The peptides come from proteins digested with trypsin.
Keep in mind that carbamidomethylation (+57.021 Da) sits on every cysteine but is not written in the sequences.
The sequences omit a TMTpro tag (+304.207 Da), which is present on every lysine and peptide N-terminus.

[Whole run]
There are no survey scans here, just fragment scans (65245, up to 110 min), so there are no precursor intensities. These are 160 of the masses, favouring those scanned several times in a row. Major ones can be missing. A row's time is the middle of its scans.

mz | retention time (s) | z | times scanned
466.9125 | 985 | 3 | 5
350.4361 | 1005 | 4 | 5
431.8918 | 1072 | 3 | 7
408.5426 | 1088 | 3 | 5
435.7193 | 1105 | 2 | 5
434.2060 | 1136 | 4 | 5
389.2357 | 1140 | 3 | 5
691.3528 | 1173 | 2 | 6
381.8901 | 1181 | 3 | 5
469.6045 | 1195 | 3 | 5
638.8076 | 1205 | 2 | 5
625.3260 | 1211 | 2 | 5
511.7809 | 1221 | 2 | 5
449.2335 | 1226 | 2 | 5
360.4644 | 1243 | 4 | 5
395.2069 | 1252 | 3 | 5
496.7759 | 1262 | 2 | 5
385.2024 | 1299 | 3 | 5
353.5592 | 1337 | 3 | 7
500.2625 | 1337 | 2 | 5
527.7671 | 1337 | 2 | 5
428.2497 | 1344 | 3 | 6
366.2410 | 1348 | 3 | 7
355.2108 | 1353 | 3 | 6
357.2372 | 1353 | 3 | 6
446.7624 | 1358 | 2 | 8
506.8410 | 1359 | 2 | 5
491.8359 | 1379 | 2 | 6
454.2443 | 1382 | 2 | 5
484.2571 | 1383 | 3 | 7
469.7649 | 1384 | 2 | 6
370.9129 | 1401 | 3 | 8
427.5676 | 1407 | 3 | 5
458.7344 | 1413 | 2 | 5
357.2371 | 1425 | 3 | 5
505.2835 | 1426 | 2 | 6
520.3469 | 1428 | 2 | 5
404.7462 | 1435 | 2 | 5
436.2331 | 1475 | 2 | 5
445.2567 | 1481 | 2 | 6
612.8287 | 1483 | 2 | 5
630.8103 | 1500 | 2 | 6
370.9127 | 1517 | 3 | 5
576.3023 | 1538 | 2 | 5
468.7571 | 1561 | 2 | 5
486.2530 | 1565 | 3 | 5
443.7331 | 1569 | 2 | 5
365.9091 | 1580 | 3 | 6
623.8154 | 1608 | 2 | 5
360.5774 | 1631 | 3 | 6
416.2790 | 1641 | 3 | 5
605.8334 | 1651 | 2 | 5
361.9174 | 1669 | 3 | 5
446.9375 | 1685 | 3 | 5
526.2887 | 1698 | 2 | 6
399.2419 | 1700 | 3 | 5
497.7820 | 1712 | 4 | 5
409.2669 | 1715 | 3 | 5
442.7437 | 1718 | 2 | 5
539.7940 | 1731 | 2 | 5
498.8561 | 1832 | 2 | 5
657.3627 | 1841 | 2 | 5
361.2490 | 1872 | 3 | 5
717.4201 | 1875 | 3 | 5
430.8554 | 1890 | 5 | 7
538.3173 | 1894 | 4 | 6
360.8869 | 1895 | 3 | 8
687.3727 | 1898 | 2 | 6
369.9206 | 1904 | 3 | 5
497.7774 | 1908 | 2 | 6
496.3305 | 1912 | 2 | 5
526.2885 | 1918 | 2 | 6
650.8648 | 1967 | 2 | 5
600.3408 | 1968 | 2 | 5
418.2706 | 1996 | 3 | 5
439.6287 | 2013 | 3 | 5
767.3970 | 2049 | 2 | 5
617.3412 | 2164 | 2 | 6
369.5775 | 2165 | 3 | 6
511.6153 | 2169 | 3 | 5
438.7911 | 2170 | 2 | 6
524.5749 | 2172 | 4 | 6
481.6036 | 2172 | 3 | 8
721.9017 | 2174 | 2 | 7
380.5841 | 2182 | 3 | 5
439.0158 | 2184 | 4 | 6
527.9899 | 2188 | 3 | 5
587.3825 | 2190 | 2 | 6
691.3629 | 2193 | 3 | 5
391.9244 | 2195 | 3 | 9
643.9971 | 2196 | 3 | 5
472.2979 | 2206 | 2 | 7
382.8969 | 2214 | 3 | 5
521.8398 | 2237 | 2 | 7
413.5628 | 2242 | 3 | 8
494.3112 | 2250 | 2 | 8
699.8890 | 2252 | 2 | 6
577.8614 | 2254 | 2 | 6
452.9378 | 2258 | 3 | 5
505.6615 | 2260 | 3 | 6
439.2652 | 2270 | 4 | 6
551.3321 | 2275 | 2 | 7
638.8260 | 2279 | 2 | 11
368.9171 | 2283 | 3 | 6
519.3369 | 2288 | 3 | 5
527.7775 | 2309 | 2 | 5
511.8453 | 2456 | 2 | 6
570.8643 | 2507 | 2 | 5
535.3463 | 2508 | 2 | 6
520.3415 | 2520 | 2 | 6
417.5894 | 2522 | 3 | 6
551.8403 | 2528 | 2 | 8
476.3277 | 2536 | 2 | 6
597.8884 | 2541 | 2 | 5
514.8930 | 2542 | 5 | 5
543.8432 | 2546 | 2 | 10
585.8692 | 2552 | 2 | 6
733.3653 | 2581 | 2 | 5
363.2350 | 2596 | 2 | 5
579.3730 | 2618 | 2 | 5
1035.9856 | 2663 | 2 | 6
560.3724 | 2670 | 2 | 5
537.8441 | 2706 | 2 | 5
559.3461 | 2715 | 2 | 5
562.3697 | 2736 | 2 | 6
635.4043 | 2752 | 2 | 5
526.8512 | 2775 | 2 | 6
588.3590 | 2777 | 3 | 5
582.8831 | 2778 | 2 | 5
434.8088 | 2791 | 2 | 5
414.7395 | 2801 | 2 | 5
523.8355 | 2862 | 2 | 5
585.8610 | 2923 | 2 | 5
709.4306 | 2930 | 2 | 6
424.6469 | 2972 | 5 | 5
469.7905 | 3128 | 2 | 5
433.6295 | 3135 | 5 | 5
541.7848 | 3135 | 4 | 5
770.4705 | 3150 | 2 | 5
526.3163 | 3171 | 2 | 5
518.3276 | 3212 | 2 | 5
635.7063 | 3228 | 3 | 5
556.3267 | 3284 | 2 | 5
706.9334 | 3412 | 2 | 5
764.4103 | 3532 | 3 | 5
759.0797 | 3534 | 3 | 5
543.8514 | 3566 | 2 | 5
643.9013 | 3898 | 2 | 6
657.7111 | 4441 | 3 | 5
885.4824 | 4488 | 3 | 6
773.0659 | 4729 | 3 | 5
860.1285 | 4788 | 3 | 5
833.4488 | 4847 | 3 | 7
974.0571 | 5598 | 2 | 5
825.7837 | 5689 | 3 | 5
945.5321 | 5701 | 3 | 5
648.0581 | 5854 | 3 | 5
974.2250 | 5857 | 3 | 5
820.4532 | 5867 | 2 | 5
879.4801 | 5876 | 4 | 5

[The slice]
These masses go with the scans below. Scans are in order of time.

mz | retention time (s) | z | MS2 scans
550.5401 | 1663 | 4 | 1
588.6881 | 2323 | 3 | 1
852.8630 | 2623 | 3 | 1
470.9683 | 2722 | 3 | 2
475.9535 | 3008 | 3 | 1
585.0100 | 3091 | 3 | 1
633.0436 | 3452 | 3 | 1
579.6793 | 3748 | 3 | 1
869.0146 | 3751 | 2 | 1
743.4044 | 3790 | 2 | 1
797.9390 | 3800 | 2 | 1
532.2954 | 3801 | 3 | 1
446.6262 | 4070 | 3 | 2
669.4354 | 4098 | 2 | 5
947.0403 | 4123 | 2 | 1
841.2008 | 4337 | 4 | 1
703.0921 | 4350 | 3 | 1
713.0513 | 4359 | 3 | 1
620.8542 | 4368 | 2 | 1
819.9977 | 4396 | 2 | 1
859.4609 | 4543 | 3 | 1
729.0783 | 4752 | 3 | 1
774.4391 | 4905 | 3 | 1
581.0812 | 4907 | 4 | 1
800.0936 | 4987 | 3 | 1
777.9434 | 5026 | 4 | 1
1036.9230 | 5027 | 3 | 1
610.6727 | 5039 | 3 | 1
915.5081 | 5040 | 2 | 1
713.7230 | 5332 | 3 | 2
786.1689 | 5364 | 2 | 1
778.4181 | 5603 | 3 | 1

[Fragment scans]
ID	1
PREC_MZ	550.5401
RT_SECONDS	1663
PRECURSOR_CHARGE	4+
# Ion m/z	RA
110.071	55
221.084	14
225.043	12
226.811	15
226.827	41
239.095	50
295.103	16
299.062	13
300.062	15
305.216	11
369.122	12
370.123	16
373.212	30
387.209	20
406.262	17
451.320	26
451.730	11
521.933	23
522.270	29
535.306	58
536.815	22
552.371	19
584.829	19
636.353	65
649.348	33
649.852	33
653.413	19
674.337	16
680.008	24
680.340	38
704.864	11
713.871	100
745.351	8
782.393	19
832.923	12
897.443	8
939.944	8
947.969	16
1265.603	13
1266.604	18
Proposed sequence: TETHEEERTETTK (prob. 99%)
Peak assignments:
- y9^2, 713.871
- b3, 636.353
- b2, 535.306
- immonium H, 110.071
- y8^2 iso1, 649.852
- y8^2, 649.348
- y10^3 iso1, 522.270
- y1, 451.320
- y10^3, 521.933
- b4^2, 387.209
- y3, 653.413
- y7^2, 584.829
- y2, 552.371
- y10^2, 782.393
- b1, 406.262
- y11^2, 832.923
- y9-H2O^2, 704.864
- b5^2, 451.730
- tag ion, 305.216
- y12^2, 897.443

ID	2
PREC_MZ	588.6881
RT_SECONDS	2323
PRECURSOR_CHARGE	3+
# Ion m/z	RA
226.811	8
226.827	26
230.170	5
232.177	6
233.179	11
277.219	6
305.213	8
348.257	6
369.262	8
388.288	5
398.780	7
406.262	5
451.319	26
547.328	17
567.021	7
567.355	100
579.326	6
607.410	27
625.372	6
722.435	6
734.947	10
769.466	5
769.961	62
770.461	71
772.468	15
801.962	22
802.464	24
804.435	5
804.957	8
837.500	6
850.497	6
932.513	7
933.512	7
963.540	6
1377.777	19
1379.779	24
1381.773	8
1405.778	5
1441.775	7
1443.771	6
Proposed sequence: KSM[Oxidation]ADGVK (prob. 90%)
Peak assignments:
- p-CH4SO^3, 567.355
- y3, 607.410
- y1, 451.319
- tag ion, 305.213
- b1^2, 369.262
- b5^2, 579.326
- y4, 722.435
- y7-CH4SO, 963.540

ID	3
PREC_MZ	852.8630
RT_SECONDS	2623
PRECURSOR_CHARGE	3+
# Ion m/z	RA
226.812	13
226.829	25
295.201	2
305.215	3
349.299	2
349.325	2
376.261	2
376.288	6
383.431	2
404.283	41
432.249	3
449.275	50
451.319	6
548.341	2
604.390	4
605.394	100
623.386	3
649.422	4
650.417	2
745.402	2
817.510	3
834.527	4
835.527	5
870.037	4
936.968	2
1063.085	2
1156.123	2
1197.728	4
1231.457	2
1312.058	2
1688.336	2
Proposed sequence: unassigned

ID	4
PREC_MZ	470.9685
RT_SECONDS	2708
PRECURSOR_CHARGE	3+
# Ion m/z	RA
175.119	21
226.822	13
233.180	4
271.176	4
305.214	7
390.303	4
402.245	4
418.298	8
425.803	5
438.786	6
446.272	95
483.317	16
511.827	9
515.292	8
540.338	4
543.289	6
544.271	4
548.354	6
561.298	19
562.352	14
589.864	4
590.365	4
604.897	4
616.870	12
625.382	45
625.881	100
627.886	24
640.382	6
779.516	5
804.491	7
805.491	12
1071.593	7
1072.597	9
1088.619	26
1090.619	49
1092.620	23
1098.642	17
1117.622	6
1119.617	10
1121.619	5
Proposed sequence: IKN[Deamidated]GTLR (prob. 99%)
Peak assignments:
- y4, 446.272
- y1, 175.119
- y5, 561.298
- b3^2, 483.317
- b5^2, 562.352
- b4^2, 511.827
- b1, 418.298
- tag ion, 305.214
- y5-H2O, 543.289
- b2^2, 425.803
- a1, 390.303
- y5-NH3, 544.271
- y2-NH3, 271.176

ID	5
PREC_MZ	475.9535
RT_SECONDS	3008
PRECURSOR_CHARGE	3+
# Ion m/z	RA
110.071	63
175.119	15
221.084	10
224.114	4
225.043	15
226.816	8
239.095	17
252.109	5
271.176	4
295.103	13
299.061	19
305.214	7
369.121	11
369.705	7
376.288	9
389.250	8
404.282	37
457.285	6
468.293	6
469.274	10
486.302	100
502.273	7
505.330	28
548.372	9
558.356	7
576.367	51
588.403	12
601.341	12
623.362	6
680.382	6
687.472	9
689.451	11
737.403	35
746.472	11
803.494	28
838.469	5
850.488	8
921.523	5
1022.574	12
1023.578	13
Proposed sequence: VTALGGHPTLR (prob. 99%)
Peak assignments:
- y4, 486.302
- immonium H, 110.071
- b3, 576.367
- b1, 404.282
- y7, 737.403
- b6, 803.494
- b2, 505.330
- y1, 175.119
- y10 iso1, 1023.578
- y10, 1022.574
- b5, 746.472
- b4, 689.451
- y4-NH3, 469.274
- a3, 548.372
- a1, 376.288
- y8, 850.488
- y3, 389.250
- b3-H2O, 558.356
- tag ion, 305.214
- y4-H2O, 468.293
- y6, 680.382
- y5, 623.362
- y9, 921.523
- internal GGH, 252.109
- y2-NH3, 271.176

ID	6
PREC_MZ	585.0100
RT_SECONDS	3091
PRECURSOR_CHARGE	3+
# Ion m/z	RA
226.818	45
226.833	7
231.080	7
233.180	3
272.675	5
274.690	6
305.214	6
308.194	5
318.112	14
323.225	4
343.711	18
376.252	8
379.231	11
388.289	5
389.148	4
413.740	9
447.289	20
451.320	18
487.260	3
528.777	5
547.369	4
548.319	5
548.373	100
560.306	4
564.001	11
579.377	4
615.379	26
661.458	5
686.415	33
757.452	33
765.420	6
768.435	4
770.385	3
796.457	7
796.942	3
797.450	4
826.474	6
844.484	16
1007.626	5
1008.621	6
Proposed sequence: AAPAAASM[Oxidation]TIPK (prob. 99%)
Peak assignments:
- y2, 548.373
- b5, 686.415
- b6, 757.452
- b4, 615.379
- b2, 447.289
- y1, 451.320
- b7, 844.484
- b1, 376.252
- b7-H2O, 826.474
- y2^2, 274.690
- tag ion, 305.214
- y3, 661.458

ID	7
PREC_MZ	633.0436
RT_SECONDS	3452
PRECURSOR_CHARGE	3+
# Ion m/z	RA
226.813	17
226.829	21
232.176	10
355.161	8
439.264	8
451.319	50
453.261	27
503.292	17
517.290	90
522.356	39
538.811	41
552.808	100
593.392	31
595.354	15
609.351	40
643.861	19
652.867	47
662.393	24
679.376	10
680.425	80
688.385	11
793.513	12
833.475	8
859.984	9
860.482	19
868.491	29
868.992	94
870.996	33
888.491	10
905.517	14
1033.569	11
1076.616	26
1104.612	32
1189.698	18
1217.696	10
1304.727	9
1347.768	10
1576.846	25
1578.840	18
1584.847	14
Proposed sequence: RFAPEQAISAAK (prob. 99%)
Peak assignments:
- b7^2, 552.808
- b6^2, 517.290
- y4, 680.425
- y1, 451.319
- b9^2, 652.867
- b8^2, 609.351
- y2, 522.356
- b7, 1104.612
- y3, 593.392
- b5^2, 453.261
- a7, 1076.616
- b3-NH3, 662.393
- b9-H2O^2, 643.861
- a8, 1189.698
- b5, 905.517
- y5, 793.513
- b10^2, 688.385
- b6, 1033.569
- b8, 1217.696
- b10-H2O^2, 679.376
- b5-NH3, 888.491
- b9, 1304.727
- internal PEQ, 355.161

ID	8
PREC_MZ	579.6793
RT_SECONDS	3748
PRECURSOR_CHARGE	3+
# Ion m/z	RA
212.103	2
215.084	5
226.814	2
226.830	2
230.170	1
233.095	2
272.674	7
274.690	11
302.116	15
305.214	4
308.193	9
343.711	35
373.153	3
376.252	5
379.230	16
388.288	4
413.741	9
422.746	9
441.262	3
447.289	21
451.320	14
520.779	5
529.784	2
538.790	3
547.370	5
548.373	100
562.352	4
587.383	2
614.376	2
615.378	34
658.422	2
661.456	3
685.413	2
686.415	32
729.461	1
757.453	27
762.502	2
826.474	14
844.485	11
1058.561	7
Against scan 6, this peptide measures about 15.99 Da lighter. The peaks in common include that scan's b4, b5, b6, b7, y1, y2, y2^2 and y3.
Proposed sequence: AAPAAASMTIPK (prob. 99%)
Peak assignments:
- y2, 548.373
- b4, 615.378
- b5, 686.415
- b6, 757.453
- b2, 447.289
- y1, 451.320
- b7-H2O, 826.474
- b7, 844.485
- y2^2, 274.690
- b9-H2O, 1058.561
- b1, 376.252
- internal MT-H2O, 215.084
- tag ion, 305.214
- y3, 661.456
- y4, 762.502
- a5, 658.422
- internal MT, 233.095
- a4, 587.383
- a6, 729.461

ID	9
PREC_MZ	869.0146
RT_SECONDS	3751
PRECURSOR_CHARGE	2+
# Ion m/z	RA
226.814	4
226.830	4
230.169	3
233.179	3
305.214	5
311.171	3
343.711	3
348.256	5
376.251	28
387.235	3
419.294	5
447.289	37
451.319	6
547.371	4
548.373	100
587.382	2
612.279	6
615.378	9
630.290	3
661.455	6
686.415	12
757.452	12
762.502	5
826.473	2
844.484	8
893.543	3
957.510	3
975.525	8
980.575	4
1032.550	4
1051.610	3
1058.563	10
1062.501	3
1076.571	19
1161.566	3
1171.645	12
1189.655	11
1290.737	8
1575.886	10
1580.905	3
Same neutral mass as scan 8, at another charge and at about the same time. The peaks in common include that scan's b4, b5, b6, b7, y1, y2, y3 and y4.
Proposed sequence: AAPAAASMTIPK (prob. 99%)
Peak assignments:
- y2, 548.373
- b2, 447.289
- b1, 376.251
- b9, 1076.571
- b5, 686.415
- b10-H2O, 1171.645
- b6, 757.452
- b10, 1189.655
- b9-H2O, 1058.563
- b4, 615.378
- b8, 975.525
- b7, 844.484
- y10, 1290.737
- y3, 661.455
- y1, 451.319
- y4, 762.502
- tag ion, 305.214
- a2, 419.294
- a1, 348.256
- y6, 980.575
- internal APAA, 311.171
- y7, 1051.610
- y5, 893.543
- b8-H2O, 957.510
- b7-H2O, 826.473
- a4, 587.382

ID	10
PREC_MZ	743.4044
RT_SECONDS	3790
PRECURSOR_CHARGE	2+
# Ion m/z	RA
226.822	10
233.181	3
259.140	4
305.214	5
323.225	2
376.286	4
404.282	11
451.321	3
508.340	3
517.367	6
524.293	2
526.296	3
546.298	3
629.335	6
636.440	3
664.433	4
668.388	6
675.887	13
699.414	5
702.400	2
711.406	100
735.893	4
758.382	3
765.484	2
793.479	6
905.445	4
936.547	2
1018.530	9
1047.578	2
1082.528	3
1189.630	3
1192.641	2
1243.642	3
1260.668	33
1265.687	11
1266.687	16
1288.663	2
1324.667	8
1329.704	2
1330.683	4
Proposed sequence: VLFEM[Oxidation]NGVTR (prob. 90%)
Peak assignments:
- p-CH4SO^2, 711.406
- b1, 404.282
- y9-CH4SO, 1018.530
- y6-CH4SO, 629.335
- b4, 793.479
- b2, 517.367
- tag ion, 305.214
- a1, 376.286
- y8-CH4SO, 905.445
- y2-NH3, 259.140
- b3, 664.433
- y5, 546.298
- y9, 1082.528
- a3, 636.440
- y7-CH4SO, 758.382
- b7-CH4SO, 1047.578
- a4, 765.484
- b8-H2O, 1192.641

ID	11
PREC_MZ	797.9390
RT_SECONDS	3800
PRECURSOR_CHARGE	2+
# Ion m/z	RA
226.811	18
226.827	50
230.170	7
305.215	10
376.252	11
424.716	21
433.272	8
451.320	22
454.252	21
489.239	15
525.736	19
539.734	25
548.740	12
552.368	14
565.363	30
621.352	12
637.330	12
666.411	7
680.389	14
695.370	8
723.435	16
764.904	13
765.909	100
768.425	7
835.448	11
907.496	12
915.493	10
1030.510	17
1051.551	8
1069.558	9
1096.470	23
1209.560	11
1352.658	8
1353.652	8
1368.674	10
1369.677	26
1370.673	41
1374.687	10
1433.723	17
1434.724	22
Proposed sequence: ASASFFN[Deamidated]GGK (prob. 99%)
Peak assignments:
- y3, 565.363
- y1, 451.320
- b7, 1030.510
- y4, 680.389
- b4, 621.352
- b1, 376.252
- tag ion, 305.215
- b6, 915.493
- b5, 768.425

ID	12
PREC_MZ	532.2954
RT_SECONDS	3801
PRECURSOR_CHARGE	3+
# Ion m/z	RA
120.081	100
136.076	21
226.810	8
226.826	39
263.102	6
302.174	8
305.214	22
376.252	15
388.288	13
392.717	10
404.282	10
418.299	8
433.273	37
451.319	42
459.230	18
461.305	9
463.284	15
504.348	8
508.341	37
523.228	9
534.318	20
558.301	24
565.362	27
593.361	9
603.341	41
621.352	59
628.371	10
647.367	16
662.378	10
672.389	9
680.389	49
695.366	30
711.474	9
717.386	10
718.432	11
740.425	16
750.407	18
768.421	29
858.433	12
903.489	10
Same neutral mass as scan 11, at another charge and at about the same time. Shared peaks include scan 11's b1, b4, b5, y1, y3 and y4.
Proposed sequence: ASASFFN[Deamidated]GGK (prob. 90%)
Peak assignments:
- immonium F, 120.081
- b4, 621.352
- y4, 680.389
- y1, 451.319
- b4-H2O, 603.341
- y2, 508.341
- b5, 768.421
- y3, 565.362
- tag ion, 305.214
- b3, 534.318
- b5-H2O, 750.407
- a5, 740.425
- b1, 376.252
- b2, 463.284
- y4-H2O, 662.378
- a4, 593.361
- internal FN[Deamidated], 263.102

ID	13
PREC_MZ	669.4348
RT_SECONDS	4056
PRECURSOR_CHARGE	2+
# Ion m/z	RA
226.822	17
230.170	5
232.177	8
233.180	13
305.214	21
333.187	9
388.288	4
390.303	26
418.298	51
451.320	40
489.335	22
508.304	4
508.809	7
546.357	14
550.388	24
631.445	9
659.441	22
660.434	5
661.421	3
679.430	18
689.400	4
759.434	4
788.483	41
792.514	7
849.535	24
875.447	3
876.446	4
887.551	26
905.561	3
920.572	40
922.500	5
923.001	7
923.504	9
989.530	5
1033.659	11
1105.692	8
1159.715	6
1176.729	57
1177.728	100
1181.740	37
Proposed sequence: IAGLEVK (prob. 99%)
Peak assignments:
- b1, 418.298
- b5, 788.483
- y6, 920.572
- y1, 451.320
- b6, 887.551
- a1, 390.303
- y5, 849.535
- y2, 550.388
- b2, 489.335
- b4, 659.441
- tag ion, 305.214
- y3, 679.430
- b3, 546.357
- a4, 631.445
- y4, 792.514
- p-H2O^2, 660.434
- y3-H2O, 661.421

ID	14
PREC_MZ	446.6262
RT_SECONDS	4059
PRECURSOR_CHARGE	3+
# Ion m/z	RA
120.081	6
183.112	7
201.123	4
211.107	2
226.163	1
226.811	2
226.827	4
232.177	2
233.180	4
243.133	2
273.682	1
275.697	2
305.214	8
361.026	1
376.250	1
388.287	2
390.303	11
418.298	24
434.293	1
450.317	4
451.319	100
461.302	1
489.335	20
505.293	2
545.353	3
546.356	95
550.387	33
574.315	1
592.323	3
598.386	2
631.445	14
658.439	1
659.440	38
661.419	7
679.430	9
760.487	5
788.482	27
The same neutral mass as scan 13, in a different charge state and at about the same time. The peaks in common include scan 13's b1, b2, b3, b4, b5, y1, y2 and y3.
Proposed sequence: IAGLEVK (prob. 99%)
Peak assignments:
- y1, 451.319
- b3, 546.356
- b4, 659.440
- y2, 550.387
- b5, 788.482
- b1, 418.298
- b2, 489.335
- a4, 631.445
- a1, 390.303
- y3, 679.430
- tag ion, 305.214
- y3-H2O, 661.419
- a5, 760.487
- y2^2, 275.697
- internal LE, 243.133
- y1^2, 226.163
- y1-NH3, 434.293

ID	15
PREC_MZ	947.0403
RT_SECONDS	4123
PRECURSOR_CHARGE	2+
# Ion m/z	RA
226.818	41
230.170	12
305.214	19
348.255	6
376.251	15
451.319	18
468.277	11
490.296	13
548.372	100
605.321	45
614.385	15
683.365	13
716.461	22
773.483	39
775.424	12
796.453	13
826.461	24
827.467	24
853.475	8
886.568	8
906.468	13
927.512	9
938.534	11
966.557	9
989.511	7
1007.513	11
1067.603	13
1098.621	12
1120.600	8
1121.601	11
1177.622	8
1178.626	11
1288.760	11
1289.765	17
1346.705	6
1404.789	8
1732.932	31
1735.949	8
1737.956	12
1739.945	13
Proposed sequence: ANN[Deamidated]GLMTLGPAPK (prob. 99%)
Peak assignments:
- y2, 548.372
- b3, 605.321
- y5, 773.483
- y4, 716.461
- tag ion, 305.214
- y1, 451.319
- b1, 376.251
- b6, 906.468
- b2, 490.296
- b5, 775.424
- p-NH3^2, 938.534
- b9 iso1, 1178.626
- b8 iso1, 1121.601
- b7, 1007.513
- y10, 1288.760
- b8, 1120.600
- b9, 1177.622
- y6, 886.568
- b7-H2O, 989.511
- a1, 348.255

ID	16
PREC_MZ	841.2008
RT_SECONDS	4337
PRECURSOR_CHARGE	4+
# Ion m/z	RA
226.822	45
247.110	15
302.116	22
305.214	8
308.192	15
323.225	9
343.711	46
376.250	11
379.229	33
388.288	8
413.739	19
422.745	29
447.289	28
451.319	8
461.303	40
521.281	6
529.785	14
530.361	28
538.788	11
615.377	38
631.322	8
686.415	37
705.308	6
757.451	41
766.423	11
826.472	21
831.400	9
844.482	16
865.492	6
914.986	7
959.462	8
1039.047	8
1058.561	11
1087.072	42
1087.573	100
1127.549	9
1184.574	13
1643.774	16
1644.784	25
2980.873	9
Relative to scan 8, this peptide measures about 1624.76 Da heavier. The peaks in common include that scan's b1, b2, b4, b5, b6 and b7. Moved by the same mass, divided by the ion's charge: scan 8's y2^2 to 1087.072 (y18^2 here).
Proposed sequence: AAPAAASMTIPKPAYQGPAGAAEERVPM (prob. 99%)
Peak assignments:
- y18^2 iso1, 1087.573
- y18^2, 1087.072
- b6, 757.451
- b4, 615.377
- b5, 686.415
- b2, 447.289
- y16 iso1, 1644.784
- b7-H2O, 826.472
- y16, 1643.774
- b7, 844.482
- y2, 247.110
- y12, 1184.574
- b9-H2O, 1058.561
- b1, 376.250
- y7, 831.400
- y11, 1127.549
- y9, 959.462
- tag ion, 305.214
- y5, 631.322

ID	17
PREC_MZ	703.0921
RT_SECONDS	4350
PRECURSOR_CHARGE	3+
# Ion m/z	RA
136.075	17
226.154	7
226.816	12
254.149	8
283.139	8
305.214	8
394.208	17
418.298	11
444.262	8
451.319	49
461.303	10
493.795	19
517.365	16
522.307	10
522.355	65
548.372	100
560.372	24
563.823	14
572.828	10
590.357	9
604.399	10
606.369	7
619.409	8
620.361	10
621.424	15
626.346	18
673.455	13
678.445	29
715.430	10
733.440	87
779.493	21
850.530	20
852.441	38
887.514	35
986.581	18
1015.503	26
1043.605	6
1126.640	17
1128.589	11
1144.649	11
Proposed sequence: LVSEPGVGTIATGVAK (prob. 99%)
Peak assignments:
- b4, 733.440
- y2, 522.355
- y1, 451.319
- b6, 887.514
- y4, 678.445
- y5, 779.493
- y6, 850.530
- b7, 986.581
- b9-H2O, 1126.640
- b2, 517.365
- y3, 621.424
- b1, 418.298
- b9, 1144.649
- b3, 604.399
- b4-H2O, 715.430
- tag ion, 305.214
- internal PGV, 254.149
- b8, 1043.605

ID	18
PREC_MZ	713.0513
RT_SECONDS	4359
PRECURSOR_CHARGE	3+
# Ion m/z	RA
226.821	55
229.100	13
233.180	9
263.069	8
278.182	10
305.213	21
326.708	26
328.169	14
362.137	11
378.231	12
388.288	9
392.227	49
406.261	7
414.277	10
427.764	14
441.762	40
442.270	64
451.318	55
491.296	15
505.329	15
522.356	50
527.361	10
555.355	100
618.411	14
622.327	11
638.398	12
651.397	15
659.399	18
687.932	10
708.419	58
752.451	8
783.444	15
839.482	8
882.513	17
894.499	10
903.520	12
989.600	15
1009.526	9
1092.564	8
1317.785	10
Proposed sequence: HIPMVVM[Oxidation]DWGEAK (prob. 99%)
Peak assignments:
- b2, 555.355
- b1, 442.270
- y4, 708.419
- y1, 451.318
- y2, 522.356
- b4^2, 392.227
- b5^2, 441.762
- b3^2, 326.708
- tag ion, 305.213
- b5, 882.513
- y3, 651.397
- y2-NH3, 505.329
- b4, 783.444
- b6^2, 491.296
- internal PMV, 328.169
- internal PM, 229.100
- b8^2, 622.327
- internal VM[Oxidation]D, 362.137
- y5, 894.499
- a2, 527.361
- b2^2, 278.182
- a1, 414.277
- y6, 1009.526
- internal M[Oxidation]D, 263.069
- y7-CH4SO, 1092.564

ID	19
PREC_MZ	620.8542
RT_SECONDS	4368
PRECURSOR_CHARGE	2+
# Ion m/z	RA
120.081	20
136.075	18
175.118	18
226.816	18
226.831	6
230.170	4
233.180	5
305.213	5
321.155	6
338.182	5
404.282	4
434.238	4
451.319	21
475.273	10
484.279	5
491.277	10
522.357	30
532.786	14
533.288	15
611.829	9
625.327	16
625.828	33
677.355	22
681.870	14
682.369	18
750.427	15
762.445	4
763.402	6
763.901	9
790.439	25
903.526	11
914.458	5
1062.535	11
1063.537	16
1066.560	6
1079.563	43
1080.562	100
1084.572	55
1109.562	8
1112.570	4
Proposed sequence: GEWLLYR (prob. 99%)
Peak assignments:
- b4, 790.439
- b3, 677.355
- y1, 175.118
- immonium Y, 136.075
- y5, 750.427
- b5, 903.526
- b2, 491.277
- y2-NH3, 321.155
- y2, 338.182
- tag ion, 305.213
- y3-NH3, 434.238
- a4, 762.445

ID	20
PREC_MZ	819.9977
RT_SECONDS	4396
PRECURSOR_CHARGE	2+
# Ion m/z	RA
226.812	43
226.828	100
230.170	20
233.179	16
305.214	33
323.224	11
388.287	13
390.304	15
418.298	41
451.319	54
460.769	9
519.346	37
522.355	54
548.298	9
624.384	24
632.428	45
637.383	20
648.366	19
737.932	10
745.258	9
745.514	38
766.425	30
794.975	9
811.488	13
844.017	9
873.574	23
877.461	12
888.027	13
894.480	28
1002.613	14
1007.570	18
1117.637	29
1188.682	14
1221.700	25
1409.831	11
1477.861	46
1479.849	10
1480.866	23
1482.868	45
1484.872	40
Proposed sequence: LTLLQEDAK (prob. 99%)
Peak assignments:
- y1, 451.319
- y2, 522.355
- b3, 632.428
- b1, 418.298
- b4, 745.514
- b2, 519.346
- tag ion, 305.214
- y4, 766.425
- b7, 1117.637
- y5, 894.480
- y8, 1221.700
- b5, 873.574
- y3, 637.383
- y6, 1007.570
- a1, 390.304
- b8, 1188.682
- b6, 1002.613
- p-NH3^2, 811.488
- y5-NH3, 877.461

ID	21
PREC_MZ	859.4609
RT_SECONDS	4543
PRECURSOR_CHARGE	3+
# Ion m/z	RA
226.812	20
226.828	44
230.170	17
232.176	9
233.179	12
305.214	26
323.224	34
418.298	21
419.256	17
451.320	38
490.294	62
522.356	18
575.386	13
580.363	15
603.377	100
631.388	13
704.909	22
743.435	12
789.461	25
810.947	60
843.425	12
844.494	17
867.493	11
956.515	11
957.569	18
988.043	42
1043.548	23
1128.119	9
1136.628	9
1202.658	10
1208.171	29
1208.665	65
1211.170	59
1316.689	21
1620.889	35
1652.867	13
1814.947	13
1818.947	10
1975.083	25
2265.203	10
Proposed sequence: FNYNLSPHGYTIDDIAK (prob. 90%)
Peak assignments:
- y1, 451.320
- tag ion, 305.214
- b6, 1043.548
- y2, 522.356
- b4, 843.425
- b5, 956.515

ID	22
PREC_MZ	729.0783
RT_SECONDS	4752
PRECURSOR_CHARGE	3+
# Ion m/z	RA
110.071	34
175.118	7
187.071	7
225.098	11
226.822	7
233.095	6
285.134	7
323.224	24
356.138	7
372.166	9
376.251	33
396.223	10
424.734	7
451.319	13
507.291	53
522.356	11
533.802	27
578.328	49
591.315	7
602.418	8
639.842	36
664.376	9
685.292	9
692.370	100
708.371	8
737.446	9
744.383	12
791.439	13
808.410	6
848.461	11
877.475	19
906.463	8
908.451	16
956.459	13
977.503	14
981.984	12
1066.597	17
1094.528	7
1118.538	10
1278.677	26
Proposed sequence: LALCDIASGEISQAK selected as M+1 (prob. 90%)
Peak assignments:
- b5, 877.475
- y1, 451.319
- y2, 522.356
- y4, 737.446
- b3, 602.418

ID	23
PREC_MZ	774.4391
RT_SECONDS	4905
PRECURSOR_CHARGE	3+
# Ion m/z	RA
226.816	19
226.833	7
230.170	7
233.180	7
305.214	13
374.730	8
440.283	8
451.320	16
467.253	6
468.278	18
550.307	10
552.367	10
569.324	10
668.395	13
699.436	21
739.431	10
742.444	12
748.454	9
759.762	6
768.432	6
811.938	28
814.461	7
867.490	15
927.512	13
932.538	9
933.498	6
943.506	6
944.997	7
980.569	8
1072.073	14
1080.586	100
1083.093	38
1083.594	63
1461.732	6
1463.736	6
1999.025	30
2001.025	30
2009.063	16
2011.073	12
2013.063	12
Proposed sequence: YTVAQLLEREDFTK (prob. 99%)
Peak assignments:
- b11^2, 811.938
- y3, 699.436
- b1, 468.278
- y1, 451.320
- b5, 867.490
- y13^2, 927.512
- b3, 668.395
- tag ion, 305.214
- y2, 552.367
- b2, 569.324
- y6^2, 550.307
- b4, 739.431
- b6, 980.569
- a1, 440.283
- y4, 814.461
- y5, 943.506
- p-H2O^3, 768.432

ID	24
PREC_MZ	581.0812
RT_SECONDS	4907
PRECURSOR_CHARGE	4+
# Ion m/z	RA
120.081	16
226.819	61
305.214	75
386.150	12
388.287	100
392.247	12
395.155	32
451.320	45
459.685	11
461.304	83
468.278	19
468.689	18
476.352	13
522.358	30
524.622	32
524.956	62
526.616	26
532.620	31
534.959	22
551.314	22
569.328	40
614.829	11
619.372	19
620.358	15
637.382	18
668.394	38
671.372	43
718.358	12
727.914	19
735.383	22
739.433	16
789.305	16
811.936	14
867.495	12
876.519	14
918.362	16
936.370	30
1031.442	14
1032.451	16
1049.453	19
The same neutral mass as scan 23, at another charge and at about the same time. Recurring here: scan 23's b1, b2, b3, b4, b5, b11^2 and y1.
Proposed sequence: YTVAQLLEREDFTK (prob. 99%)
Peak assignments:
- tag ion, 305.214
- y1, 451.320
- y8^2, 671.372
- b2, 569.328
- b3, 668.394
- b2-H2O, 551.314
- y9^2, 727.914
- b1, 468.278
- b4, 739.433
- immonium F, 120.081
- b11^2, 811.936
- b5, 867.495
- y7^2, 614.829

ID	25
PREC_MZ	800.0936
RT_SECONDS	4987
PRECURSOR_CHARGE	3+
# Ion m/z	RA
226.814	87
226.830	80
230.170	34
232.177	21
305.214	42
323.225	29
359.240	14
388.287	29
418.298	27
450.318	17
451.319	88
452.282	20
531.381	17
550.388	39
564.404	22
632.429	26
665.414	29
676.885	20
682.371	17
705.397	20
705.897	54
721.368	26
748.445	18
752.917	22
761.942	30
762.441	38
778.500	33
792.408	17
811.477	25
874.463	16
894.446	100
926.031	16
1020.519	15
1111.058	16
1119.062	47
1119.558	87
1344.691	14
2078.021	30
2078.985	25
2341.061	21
Proposed sequence: FTEGAFKDWGYELAR (prob. 90%)
Peak assignments:
- y7, 894.446
- tag ion, 305.214
- b8^2, 752.917
- b1, 452.282
- b3, 682.371
- b10^2, 874.463
- b12^2, 1020.519
- y3, 359.240

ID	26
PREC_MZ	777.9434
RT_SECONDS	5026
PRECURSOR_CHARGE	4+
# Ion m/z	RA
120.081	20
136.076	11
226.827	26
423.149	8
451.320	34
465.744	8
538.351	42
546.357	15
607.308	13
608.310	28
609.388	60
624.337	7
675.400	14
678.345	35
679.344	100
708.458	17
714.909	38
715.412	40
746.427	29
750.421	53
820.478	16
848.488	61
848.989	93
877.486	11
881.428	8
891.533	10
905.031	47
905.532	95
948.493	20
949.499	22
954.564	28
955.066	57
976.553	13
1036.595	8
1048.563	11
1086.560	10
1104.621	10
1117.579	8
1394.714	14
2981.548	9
Proposed sequence: GALALVERNEAPLGIVYGSDAVASK (prob. 90%)
Peak assignments:
- b15^2 iso1, 905.532
- b14^2 iso1, 848.989
- b14^2, 848.488
- y3, 609.388
- b16^2 iso1, 955.066
- b15^2, 905.031
- y2, 538.351
- b11^2 iso1, 715.412
- b11^2, 714.909
- y1, 451.320
- b16^2, 954.564
- y4, 708.458
- b3, 546.357
- y6-NH3, 877.486
- immonium Y, 136.076
- internal YGSD, 423.149
Probably co-isolated: DFNEALVHQVVVAYAAGAR/3 at m/z 778.76, with y6 608.310, b5 881.428, y10 976.553, y11 1104.621

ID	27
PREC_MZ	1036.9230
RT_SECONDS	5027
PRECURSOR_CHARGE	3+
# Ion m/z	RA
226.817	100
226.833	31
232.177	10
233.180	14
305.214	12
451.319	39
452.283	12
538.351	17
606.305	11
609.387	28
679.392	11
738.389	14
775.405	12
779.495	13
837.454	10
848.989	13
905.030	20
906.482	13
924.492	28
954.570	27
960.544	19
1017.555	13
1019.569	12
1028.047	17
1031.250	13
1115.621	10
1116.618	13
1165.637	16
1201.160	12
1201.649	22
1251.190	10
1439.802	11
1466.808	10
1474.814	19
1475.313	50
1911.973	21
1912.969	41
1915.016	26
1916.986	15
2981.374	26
Same neutral mass as scan 26, in a different charge state and at about the same time. The peaks in common include scan 26's b15^2, b16^2, y1, y2 and y3.
Proposed sequence: GALALVERNEAPLGIVYGSDAVASK (prob. 90%)
Peak assignments:
- y1, 451.319
- y3, 609.387
- b16^2, 954.570
- y9, 1201.649
- b15^2, 905.030
- y2, 538.351
- b20^2, 1165.637
- p-NH3^3, 1031.250
- y5, 779.495
- tag ion, 305.214
- b21^2, 1201.160
- b10^2, 679.392

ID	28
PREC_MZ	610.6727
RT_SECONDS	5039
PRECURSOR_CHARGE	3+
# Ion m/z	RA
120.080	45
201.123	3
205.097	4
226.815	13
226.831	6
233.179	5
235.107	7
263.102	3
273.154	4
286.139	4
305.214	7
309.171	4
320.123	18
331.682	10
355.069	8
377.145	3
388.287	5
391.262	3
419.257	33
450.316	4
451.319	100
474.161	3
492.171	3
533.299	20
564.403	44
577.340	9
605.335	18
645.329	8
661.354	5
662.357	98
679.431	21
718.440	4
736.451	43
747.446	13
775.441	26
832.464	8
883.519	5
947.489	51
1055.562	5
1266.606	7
Proposed sequence: NWGIGDFGDLK (prob. 99%)
Peak assignments:
- y1, 451.319
- b3, 662.357
- b6, 947.489
- immonium F, 120.080
- y2, 564.403
- y4, 736.451
- b1, 419.257
- b4, 775.441
- y3, 679.431
- b2, 605.335
- internal GDF, 320.123
- a4, 747.446
- a2, 577.340
- b5, 832.464
- b3-NH3, 645.329
- b9, 1266.606
- internal DF-CO, 235.107
- tag ion, 305.214
- y7, 1055.562
- y5, 883.519
- internal FG, 205.097
- internal IGD, 286.139
- y4-H2O, 718.440
- internal DF, 263.102
- internal GDFG, 377.145
- a1, 391.262

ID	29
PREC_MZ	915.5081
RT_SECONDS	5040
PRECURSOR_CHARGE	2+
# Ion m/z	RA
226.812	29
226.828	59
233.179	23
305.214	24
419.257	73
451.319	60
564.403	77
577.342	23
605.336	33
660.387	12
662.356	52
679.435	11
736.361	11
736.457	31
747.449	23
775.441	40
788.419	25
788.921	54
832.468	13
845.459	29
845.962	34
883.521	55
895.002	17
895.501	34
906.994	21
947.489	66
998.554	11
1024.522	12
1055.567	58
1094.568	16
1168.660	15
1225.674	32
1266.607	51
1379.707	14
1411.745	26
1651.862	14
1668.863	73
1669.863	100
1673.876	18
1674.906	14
The same neutral mass as scan 28, at another charge and at about the same time. Shared peaks include that scan's b6, b9, y1, y2, y3, y4, y5 and y7.
Proposed sequence: NWGIGDFGDLK (prob. 99%)
Peak assignments:
- y2, 564.403
- b1, 419.257
- b6, 947.489
- y1, 451.319
- y7, 1055.567
- y5, 883.521
- b3, 662.356
- b9, 1266.607
- b4, 775.441
- b2, 605.336
- y9, 1225.674
- y4, 736.457
- y10, 1411.745
- tag ion, 305.214
- a2, 577.342
- a4, 747.449
- p-NH3^2, 906.994
- b7, 1094.568
- y8, 1168.660
- b10, 1379.707
- b5, 832.468
- y6, 998.554
- y3, 679.435

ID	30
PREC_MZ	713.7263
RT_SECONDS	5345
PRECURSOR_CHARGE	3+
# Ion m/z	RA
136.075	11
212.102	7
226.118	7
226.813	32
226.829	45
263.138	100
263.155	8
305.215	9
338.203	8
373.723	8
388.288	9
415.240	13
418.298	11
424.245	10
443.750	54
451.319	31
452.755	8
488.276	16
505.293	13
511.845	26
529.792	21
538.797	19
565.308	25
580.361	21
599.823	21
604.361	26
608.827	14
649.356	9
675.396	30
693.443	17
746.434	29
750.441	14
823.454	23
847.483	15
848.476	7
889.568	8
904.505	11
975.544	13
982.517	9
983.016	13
Proposed sequence: EAVAATGATASVIYVPAPF (prob. 90%)
Peak assignments:
- y2, 263.138
- b4, 675.396
- b5, 746.434
- b3, 604.361
- b6, 847.483
- b2, 505.293
- b8, 975.544
- immonium Y, 136.075
- b7, 904.505
- tag ion, 305.215

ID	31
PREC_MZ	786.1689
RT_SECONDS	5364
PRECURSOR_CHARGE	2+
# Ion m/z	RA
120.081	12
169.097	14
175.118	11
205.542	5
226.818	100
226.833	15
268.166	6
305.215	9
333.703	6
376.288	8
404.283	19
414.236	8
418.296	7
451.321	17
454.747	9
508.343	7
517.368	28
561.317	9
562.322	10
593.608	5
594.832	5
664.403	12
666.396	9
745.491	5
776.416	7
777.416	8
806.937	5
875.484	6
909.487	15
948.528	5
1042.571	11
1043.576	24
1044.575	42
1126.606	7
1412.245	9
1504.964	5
Proposed sequence: no reliable match

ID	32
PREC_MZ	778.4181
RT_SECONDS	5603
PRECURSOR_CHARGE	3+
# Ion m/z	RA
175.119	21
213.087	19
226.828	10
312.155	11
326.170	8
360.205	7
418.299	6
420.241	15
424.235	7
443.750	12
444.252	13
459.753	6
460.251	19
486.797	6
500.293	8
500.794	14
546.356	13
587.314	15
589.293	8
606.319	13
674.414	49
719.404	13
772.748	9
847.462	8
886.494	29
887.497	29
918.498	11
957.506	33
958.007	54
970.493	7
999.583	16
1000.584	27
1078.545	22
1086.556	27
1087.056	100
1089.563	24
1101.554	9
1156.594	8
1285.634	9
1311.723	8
Proposed sequence: DWLQAIESVIREEGVER (prob. 99%)
Peak assignments:
- y16^2 iso1, 958.007
- y16^2, 957.506
- y1, 175.119
- y4, 460.251
- y10^2, 587.314
- b1, 420.241
- b3, 719.404
- b2, 606.319
- b5, 918.498
- y11-NH3, 1285.634
- p-NH3^3, 772.748
- y5, 589.293
- y10-NH3, 1156.594
- b4, 847.462
- y8-NH3, 970.493

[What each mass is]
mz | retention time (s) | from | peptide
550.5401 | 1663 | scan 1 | TETHEEERTETTK
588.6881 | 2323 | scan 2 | KSM[Oxidation]ADGVK
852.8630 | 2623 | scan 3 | unassigned
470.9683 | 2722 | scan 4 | IKN[Deamidated]GTLR
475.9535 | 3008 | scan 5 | VTALGGHPTLR
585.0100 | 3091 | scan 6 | AAPAAASM[Oxidation]TIPK
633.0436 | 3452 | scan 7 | RFAPEQAISAAK
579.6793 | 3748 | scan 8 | AAPAAASMTIPK
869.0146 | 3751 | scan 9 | AAPAAASMTIPK
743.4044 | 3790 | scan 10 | VLFEM[Oxidation]NGVTR
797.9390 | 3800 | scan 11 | ASASFFN[Deamidated]GGK
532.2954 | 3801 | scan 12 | ASASFFN[Deamidated]GGK
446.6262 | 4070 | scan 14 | IAGLEVK
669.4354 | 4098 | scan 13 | IAGLEVK
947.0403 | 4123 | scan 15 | ANN[Deamidated]GLMTLGPAPK
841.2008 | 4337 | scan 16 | AAPAAASMTIPKPAYQGPAGAAEERVPM
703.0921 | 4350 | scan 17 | LVSEPGVGTIATGVAK
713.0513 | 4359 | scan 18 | HIPMVVM[Oxidation]DWGEAK
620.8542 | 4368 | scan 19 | GEWLLYR
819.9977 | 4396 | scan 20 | LTLLQEDAK
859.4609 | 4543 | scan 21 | FNYNLSPHGYTIDDIAK
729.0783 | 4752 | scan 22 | LALCDIASGEISQAK selected as M+1
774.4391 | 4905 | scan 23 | YTVAQLLEREDFTK
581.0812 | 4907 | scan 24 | YTVAQLLEREDFTK
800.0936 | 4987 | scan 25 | FTEGAFKDWGYELAR
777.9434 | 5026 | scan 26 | GALALVERNEAPLGIVYGSDAVASK
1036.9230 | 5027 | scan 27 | GALALVERNEAPLGIVYGSDAVASK
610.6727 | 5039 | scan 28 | NWGIGDFGDLK
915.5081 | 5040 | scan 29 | NWGIGDFGDLK
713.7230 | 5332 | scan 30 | EAVAATGATASVIYVPAPF
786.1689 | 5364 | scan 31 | unassigned
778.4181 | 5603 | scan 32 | DWLQAIESVIREEGVER